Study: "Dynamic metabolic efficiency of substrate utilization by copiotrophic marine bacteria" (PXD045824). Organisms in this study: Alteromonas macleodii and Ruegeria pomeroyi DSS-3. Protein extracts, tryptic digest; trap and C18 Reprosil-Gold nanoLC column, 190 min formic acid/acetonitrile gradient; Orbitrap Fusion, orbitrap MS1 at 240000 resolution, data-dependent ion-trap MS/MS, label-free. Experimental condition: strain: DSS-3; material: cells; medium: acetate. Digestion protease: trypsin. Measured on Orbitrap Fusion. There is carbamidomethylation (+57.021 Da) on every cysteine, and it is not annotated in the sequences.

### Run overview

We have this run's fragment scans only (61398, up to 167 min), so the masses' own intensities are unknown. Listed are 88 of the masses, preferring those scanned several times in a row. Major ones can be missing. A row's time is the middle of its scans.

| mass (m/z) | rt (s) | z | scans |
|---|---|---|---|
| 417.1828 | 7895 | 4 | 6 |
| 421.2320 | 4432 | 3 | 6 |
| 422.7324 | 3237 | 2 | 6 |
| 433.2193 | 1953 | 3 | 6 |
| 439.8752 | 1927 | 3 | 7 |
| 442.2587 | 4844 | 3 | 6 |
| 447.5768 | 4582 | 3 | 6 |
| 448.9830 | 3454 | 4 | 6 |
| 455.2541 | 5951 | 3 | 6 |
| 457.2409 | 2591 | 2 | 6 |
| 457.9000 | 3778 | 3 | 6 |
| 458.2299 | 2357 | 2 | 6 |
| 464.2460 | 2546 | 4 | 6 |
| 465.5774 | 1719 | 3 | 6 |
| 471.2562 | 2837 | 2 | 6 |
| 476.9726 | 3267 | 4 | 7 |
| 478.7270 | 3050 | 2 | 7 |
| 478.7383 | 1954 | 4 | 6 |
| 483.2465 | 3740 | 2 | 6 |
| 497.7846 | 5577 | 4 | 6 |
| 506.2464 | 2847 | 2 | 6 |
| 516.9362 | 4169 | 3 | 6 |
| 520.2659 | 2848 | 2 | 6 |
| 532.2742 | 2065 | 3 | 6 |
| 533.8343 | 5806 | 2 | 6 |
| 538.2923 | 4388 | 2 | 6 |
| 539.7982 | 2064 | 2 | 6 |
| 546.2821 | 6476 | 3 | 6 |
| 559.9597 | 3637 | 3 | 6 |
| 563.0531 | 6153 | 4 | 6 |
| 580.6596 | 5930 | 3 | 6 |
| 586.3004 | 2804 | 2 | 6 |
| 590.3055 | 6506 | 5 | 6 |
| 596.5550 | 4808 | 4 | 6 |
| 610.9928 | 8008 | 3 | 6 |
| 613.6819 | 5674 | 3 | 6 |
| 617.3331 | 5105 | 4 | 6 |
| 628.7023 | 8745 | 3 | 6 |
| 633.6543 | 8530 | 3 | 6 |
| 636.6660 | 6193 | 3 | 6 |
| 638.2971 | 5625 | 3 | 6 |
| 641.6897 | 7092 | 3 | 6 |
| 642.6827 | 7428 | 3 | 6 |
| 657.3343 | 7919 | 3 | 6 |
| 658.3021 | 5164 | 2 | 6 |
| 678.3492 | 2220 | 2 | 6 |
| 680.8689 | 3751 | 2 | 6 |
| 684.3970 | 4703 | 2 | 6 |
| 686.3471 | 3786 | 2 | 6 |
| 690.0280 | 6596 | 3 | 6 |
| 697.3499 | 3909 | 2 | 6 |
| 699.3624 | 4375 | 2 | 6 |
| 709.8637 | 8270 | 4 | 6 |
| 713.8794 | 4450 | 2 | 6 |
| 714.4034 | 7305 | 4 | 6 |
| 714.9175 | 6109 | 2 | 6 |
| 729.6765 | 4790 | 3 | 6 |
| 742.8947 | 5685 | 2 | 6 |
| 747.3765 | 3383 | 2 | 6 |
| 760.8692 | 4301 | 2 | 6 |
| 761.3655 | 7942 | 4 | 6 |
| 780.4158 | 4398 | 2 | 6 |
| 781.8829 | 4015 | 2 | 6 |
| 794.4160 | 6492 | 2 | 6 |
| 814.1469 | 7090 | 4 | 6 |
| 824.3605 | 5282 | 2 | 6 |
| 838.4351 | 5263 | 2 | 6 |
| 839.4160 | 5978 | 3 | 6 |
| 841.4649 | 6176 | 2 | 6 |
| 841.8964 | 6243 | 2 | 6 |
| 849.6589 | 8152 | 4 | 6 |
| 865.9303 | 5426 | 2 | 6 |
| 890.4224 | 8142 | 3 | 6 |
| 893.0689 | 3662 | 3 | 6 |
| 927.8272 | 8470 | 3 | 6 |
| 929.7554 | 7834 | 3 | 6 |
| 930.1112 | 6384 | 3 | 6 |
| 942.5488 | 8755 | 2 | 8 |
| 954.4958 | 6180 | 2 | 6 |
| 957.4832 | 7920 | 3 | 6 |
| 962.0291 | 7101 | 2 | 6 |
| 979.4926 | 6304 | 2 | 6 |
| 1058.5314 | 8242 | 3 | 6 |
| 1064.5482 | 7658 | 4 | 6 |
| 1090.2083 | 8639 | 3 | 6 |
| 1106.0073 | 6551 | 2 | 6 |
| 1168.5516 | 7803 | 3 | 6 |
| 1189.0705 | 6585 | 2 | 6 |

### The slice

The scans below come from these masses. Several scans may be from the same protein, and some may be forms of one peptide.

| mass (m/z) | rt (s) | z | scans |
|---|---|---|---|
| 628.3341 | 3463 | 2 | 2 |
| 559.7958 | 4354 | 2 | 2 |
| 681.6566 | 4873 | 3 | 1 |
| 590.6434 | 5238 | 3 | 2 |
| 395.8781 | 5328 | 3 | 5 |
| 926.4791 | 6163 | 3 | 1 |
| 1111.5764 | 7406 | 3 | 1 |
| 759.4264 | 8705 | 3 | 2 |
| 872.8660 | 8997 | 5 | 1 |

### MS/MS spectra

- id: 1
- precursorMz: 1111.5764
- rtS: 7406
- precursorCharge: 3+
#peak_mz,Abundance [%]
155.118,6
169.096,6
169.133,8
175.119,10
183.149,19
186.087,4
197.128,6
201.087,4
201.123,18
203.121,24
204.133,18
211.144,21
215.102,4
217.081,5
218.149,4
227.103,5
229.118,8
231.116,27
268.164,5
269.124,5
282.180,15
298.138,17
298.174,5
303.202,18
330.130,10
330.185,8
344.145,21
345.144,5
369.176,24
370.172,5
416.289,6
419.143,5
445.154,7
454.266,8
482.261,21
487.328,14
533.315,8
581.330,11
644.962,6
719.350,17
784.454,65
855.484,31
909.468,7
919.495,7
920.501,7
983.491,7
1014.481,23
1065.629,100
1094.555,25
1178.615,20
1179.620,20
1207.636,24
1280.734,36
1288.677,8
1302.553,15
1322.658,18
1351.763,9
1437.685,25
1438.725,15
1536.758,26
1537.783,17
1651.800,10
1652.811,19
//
Peak annotations: 1065.629 -> y11; 784.454 -> y8; 1280.734 -> y14; 855.484 -> y9; 231.116 -> b2; 1536.758 -> b14; 1437.685 -> b13; 1094.555 -> b10; 1207.636 -> b11; 369.176 -> APAE internal; 203.121 -> a2; 482.261 -> PAEAL internal; 211.144 -> PL internal; 344.145 -> LDD internal; 183.149 -> PL-CO internal; 1652.811 -> b15 iso1; 204.133 -> y2; 201.123 -> LD-CO internal; 1322.658 -> b12; 303.202 -> y3; 719.350 -> b13++; 298.138 -> PAE internal; 282.180 -> PLA internal; 487.328 -> y5; 581.330 -> PAEALV internal; 330.130 -> DDV internal; 1651.800 -> b15; 1351.763 -> y15; 229.118 -> LD internal; 330.185 -> b3; 533.315 -> y11++; 909.468 -> b8; 445.154 -> DDVD internal; 416.289 -> y4; 169.096 -> AP internal; 217.081 -> ES internal; 201.087 -> AE internal; 215.102 -> DV internal; 186.087 -> GQ internal
Proposed sequence: VMVLLHESGQLDDVDLDTAGGTPLAPAEALVGK selected as M+1
Confidence: near certain
Source protein: Glutathione S-transferase family protein (SPO0270, Q5LX57)

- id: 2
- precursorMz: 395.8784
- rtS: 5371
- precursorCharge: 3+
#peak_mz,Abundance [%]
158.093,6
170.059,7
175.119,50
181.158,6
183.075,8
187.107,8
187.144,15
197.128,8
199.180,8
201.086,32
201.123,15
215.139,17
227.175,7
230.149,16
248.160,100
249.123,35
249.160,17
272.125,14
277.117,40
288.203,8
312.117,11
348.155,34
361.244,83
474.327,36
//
Peak annotations: -
Proposed sequence: no confident match

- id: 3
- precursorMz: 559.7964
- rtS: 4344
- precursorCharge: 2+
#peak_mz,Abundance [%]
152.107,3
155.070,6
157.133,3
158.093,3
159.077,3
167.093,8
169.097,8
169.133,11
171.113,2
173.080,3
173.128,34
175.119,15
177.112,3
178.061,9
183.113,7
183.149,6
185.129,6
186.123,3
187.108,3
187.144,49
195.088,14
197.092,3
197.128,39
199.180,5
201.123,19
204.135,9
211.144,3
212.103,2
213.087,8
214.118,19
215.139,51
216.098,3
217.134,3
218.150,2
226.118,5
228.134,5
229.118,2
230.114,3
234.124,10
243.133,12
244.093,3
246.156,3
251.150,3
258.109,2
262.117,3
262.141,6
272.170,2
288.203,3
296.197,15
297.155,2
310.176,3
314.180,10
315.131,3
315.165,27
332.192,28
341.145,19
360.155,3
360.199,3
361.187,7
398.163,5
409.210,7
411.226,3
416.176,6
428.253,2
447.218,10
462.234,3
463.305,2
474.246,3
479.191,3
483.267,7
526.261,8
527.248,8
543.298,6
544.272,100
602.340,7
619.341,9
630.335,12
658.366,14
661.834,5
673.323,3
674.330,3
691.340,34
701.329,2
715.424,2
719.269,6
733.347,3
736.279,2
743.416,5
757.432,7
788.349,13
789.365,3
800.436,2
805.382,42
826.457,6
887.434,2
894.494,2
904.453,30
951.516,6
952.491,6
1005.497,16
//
Peak annotations: 544.272 -> y5; 215.139 -> b2; 187.144 -> a2; 805.382 -> y7; 197.128 -> b2-H2O; 691.340 -> y6; 173.128 -> TV-CO internal; 904.453 -> y8; 332.192 -> y3; 315.165 -> y3-NH3; 341.145 -> PDQ internal; 201.123 -> TV internal; 214.118 -> VN internal; 1005.497 -> y9; 296.197 -> b3-H2O; 788.349 -> y7-NH3; 234.124 -> NF-CO internal; 447.218 -> y4; 314.180 -> y3-H2O; 204.135 -> y2; 526.261 -> y5-H2O; 213.087 -> PD internal; 527.248 -> y5-NH3; 361.187 -> VNF internal; 183.113 -> TV-H2O internal; 216.098 -> DQ-CO internal; 186.123 -> y2-H2O; 187.108 -> y2-NH3; 244.093 -> DQ internal; 673.323 -> y6-H2O; 411.226 -> b4-NH3; 262.117 -> NF internal; 360.155 -> FPD internal; 462.234 -> TVNF internal; 887.434 -> y8-NH3; 428.253 -> b4
Proposed sequence: ITVNFPDQGK
Confidence: near certain
Source protein: DUF3553 domain-containing protein (SPO1982, Q5LRY8)

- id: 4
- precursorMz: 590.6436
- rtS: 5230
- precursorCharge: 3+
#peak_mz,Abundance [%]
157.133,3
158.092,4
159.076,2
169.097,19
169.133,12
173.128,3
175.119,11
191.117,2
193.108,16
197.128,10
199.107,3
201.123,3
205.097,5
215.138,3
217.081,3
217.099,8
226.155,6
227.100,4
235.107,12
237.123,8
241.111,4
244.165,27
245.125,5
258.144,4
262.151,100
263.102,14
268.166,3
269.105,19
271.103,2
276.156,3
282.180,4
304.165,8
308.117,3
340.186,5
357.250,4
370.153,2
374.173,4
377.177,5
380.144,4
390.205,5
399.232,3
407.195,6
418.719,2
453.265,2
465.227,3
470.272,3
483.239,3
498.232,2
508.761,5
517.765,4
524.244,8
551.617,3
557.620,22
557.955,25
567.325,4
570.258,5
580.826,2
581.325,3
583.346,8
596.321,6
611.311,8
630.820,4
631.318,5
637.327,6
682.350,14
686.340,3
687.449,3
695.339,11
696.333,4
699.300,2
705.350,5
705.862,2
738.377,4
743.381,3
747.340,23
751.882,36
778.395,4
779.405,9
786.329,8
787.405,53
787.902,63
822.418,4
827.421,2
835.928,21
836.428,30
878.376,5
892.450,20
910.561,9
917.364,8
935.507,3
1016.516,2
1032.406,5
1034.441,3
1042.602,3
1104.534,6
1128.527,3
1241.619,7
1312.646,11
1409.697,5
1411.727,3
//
Peak annotations: 262.151 -> y2; 787.902 -> y14++ iso1; 787.405 -> y14++; 751.882 -> y13++; 836.428 -> y15++ iso1; 557.955 -> y15+++ iso1; 557.620 -> y15+++; 835.928 -> y15++; 892.450 -> y8; 169.133 -> a2; 175.119 -> y1; 695.339 -> y12++; 197.128 -> b2; 524.244 -> y4; 1104.534 -> y10; 637.327 -> y5; 631.318 -> y11++ iso1; 245.125 -> y2-NH3; 377.177 -> y3; 630.820 -> y11++; 158.092 -> y1-NH3; 282.180 -> PAL internal; 778.395 -> y14-H2O++; 738.377 -> y6; 567.325 -> PALER internal; 268.166 -> b3; 470.272 -> ALER internal; 399.232 -> LER internal; 686.340 -> y12-H2O++; 827.421 -> y15-NH3++; 498.232 -> ERPD internal
Proposed sequence: VPALERPDGPTLFDSR
Confidence: near certain
Source protein: Glutathione S-transferase family protein (SPO0270, Q5LX57)
Probable co-eluting peptide: FDMSEYMEK (2+, m/z 590.24): 263.102 -> b2; 276.156 -> y2; 407.195 -> y3; 570.258 -> y4; 699.300 -> y5; 786.329 -> y6; 1032.406 -> y8

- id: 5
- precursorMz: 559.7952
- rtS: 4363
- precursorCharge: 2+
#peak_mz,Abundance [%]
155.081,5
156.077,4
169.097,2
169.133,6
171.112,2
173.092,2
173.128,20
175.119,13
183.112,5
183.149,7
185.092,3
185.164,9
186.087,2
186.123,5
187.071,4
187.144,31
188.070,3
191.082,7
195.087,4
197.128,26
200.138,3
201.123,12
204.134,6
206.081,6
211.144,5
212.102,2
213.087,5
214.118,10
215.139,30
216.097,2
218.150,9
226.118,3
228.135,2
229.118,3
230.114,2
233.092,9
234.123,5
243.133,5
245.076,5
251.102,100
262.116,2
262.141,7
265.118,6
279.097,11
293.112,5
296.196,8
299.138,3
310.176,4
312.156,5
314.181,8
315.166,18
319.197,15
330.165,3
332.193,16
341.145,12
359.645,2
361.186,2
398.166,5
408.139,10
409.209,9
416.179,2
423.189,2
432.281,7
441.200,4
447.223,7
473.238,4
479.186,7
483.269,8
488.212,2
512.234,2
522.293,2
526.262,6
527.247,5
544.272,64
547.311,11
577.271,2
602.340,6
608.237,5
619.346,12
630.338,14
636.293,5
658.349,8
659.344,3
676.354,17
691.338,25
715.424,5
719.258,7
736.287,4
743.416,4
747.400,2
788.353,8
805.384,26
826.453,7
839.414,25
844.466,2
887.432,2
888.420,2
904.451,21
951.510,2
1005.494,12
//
Same precursor as scan 3 and at about the same time. The peaks in common include that scan's y2, y3, y4, y5, y6, y7, y8 and y9.
Peak annotations: 544.272 -> y5; 187.144 -> a2; 215.139 -> b2; 197.128 -> b2-H2O; 805.384 -> y7; 691.338 -> y6; 904.451 -> y8; 315.166 -> y3-NH3; 332.193 -> y3; 1005.494 -> y9; 341.145 -> PDQ internal; 788.353 -> y7-NH3; 314.181 -> y3-H2O; 296.196 -> b3-H2O; 447.223 -> y4; 204.134 -> y2; 526.262 -> y5-H2O; 527.247 -> y5-NH3; 398.166 -> PDQG internal; 186.123 -> y2-H2O; 361.186 -> VNF internal; 488.212 -> FPDQ internal; 887.432 -> y8-NH3
Proposed sequence: ITVNFPDQGK
Confidence: near certain
Source protein: DUF3553 domain-containing protein (SPO1982, Q5LRY8)
Probable co-eluting peptide: DYYEDLTAK (2+, m/z 559.26): 218.150 -> y2; 279.097 -> b2; 319.197 -> y3; 432.281 -> y4; 547.311 -> y5; 676.354 -> y6; 839.414 -> y7

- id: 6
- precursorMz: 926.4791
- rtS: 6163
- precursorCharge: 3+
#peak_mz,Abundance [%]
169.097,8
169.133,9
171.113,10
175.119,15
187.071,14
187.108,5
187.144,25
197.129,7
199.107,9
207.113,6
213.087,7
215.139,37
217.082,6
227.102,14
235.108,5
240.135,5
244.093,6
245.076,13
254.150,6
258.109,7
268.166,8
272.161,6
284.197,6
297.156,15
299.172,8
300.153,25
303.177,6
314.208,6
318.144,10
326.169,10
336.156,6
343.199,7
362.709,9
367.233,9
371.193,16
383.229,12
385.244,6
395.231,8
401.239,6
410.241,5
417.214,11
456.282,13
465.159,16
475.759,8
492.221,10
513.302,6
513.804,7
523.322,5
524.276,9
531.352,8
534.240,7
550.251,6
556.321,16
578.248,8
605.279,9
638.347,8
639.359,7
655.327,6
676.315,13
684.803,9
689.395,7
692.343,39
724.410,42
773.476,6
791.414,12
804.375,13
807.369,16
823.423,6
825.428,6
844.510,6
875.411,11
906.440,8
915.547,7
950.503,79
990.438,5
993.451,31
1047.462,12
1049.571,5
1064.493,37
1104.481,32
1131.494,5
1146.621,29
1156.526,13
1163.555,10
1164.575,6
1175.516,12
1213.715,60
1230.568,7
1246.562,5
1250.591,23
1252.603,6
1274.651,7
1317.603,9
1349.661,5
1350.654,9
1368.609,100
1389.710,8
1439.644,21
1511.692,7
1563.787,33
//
Peak annotations: -
Proposed sequence: unidentified
Several fragments fit a peptide of similar m/z: SFTVQSAGSPAQLIDQPVPEPAPGQVR (3+, m/z 926.14): 175.119 -> y1; 235.108 -> b2; 336.156 -> b3; 556.321 -> y5; 724.410 -> y7; 950.503 -> y9; 1049.571 -> y10; 1146.621 -> y11; 1389.710 -> y13

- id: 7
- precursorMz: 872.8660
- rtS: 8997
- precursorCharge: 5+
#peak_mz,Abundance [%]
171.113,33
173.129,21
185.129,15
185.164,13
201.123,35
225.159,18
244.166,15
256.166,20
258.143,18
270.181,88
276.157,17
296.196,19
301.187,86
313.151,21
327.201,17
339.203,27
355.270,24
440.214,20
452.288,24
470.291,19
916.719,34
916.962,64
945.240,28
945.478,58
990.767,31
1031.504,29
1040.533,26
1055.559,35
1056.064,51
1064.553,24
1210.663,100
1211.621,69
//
Peak annotations: -
Proposed sequence: unknown

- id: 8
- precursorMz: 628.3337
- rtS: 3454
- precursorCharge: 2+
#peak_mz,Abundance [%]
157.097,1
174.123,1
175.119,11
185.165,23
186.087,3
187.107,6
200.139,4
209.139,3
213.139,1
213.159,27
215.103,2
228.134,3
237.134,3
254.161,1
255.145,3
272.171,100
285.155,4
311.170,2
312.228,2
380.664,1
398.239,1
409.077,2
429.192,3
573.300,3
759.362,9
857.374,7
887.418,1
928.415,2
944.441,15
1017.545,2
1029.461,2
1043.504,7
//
Peak annotations: 272.171 -> y2; 213.159 -> b2; 185.165 -> a2; 944.441 -> y9; 175.119 -> y1; 759.362 -> y7; 1043.504 -> y10; 187.107 -> SV internal; 285.155 -> VGQ internal; 255.145 -> y2-NH3; 573.300 -> y5; 186.087 -> GQ internal; 215.103 -> VD internal; 312.228 -> b3; 398.239 -> LVGQ internal; 887.418 -> y8; 254.161 -> y2-H2O; 157.097 -> VG internal
Proposed sequence: VLVGQGESVDPR
Confidence: near certain
Source protein: Trk system potassium uptake protein TrkH (trkH-2, Q5LRP3)

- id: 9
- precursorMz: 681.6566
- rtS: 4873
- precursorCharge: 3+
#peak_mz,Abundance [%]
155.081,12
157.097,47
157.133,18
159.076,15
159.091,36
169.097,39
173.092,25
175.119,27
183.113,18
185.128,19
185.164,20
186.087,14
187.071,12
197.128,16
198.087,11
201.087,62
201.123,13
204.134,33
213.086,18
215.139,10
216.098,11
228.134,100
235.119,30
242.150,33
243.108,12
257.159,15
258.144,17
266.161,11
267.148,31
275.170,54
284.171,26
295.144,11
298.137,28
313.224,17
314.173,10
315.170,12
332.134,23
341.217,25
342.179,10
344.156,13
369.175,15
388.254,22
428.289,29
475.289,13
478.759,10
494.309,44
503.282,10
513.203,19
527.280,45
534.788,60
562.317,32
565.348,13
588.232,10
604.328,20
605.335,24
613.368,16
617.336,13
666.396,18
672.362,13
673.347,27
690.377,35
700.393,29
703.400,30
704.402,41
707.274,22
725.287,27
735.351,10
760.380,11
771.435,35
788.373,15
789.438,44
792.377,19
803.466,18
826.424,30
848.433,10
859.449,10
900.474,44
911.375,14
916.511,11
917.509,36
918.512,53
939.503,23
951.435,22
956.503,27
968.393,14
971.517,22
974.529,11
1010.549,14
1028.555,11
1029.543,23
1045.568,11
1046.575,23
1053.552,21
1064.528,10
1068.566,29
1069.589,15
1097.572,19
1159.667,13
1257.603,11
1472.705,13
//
Peak annotations: 275.170 -> y3; 789.438 -> y8; 900.474 -> y9-NH3; 159.091 -> imm W; 917.509 -> y9; 690.377 -> y7; 771.435 -> y8-H2O; 242.150 -> IAG internal; 204.134 -> y2; 562.317 -> y6; 235.119 -> b2; 956.503 -> y10-H2O; 673.347 -> y7-NH3; 725.287 -> b6; 332.134 -> b3-H2O; 707.274 -> b6-H2O; 388.254 -> y4; 513.203 -> b4; 258.144 -> y3-NH3; 257.159 -> y3-H2O; 968.393 -> b8; 911.375 -> b7; 344.156 -> GTGQ internal; 672.362 -> y7-H2O; 475.289 -> y5; 974.529 -> y10; 216.098 -> GTG internal; 198.087 -> GTG-H2O internal; 588.232 -> PDYPD internal; 478.759 -> y10-H2O++
Proposed sequence: HPDYPDWGTGQVQSSIAGK
Confidence: near certain
Source protein: DUF3553 domain-containing protein (SPO1982, Q5LRY8)
Probable co-eluting peptide: GVALVQSGACSALCTAPIHK (3+, m/z 680.68): 157.097 -> b2; 228.134 -> b3; 284.171 -> y2; 341.217 -> b4; 494.309 -> y4; 565.348 -> y5; 666.396 -> y6; 826.424 -> y7; 939.503 -> y8; 1010.549 -> y9; 1097.572 -> y10; 1257.603 -> y11; 1472.705 -> y14

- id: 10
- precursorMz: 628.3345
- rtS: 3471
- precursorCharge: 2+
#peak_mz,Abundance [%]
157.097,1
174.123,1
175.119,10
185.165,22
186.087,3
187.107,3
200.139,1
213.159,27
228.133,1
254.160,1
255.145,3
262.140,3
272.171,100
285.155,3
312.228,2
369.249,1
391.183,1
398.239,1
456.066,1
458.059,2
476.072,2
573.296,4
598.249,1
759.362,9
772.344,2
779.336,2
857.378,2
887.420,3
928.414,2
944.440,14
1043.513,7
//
The same precursor as scan 8 and at about the same time. Shared peaks include scan 8's b3, y1, y2, y5, y7, y8, y9 and y10.
Peak annotations: 272.171 -> y2; 213.159 -> b2; 185.165 -> a2; 944.440 -> y9; 175.119 -> y1; 759.362 -> y7; 1043.513 -> y10; 573.296 -> y5; 285.155 -> VGQ internal; 187.107 -> SV internal; 255.145 -> y2-NH3; 186.087 -> GQ internal; 887.420 -> y8; 312.228 -> b3; 254.160 -> y2-H2O; 398.239 -> LVGQ internal; 157.097 -> VG internal; 369.249 -> b4
Proposed sequence: VLVGQGESVDPR
Confidence: near certain
Source protein: Trk system potassium uptake protein TrkH (trkH-2, Q5LRP3)

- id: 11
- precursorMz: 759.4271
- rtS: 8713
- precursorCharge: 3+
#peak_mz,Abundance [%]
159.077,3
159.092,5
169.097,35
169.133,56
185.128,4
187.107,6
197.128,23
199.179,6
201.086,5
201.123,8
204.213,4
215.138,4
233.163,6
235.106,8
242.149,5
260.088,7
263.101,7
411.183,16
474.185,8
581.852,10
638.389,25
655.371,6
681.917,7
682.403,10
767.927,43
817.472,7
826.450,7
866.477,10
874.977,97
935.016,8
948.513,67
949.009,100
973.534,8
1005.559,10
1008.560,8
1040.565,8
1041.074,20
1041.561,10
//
Peak annotations: -
Proposed sequence: unknown

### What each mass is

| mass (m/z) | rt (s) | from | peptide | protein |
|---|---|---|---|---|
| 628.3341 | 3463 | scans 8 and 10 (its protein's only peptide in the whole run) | VLVGQGESVDPR | trkH-2 (rests on one peptide) |
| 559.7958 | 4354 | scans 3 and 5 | ITVNFPDQGK | DUF3553 domain-containing protein (Q5LRY8) |
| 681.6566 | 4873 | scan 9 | HPDYPDWGTGQVQSSIAGK | DUF3553 domain-containing protein (Q5LRY8) |
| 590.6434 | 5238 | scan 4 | VPALERPDGPTLFDSR | Glutathione S-transferase family protein (Q5LX57) |
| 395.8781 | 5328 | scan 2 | unknown | - |
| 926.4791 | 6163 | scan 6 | unknown | - |
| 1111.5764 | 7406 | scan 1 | VMVLLHESGQLDDVDLDTAGGTPLAPAEALVGK selected as M+1 | Glutathione S-transferase family protein (Q5LX57) |
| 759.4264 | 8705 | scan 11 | unknown | - |
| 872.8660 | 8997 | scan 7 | unknown | - |

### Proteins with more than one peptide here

- Scans 1 and 4: 2 peptides of Glutathione S-transferase family protein (SPO0270, Q5LX57). These scans cover residues 15-47 and 53-68 of its 203 residues.
- Scans 3, 5 and 9: 2 peptides of DUF3553 domain-containing protein (SPO1982, Q5LRY8). These scans cover residues 35-63 of its 79 residues.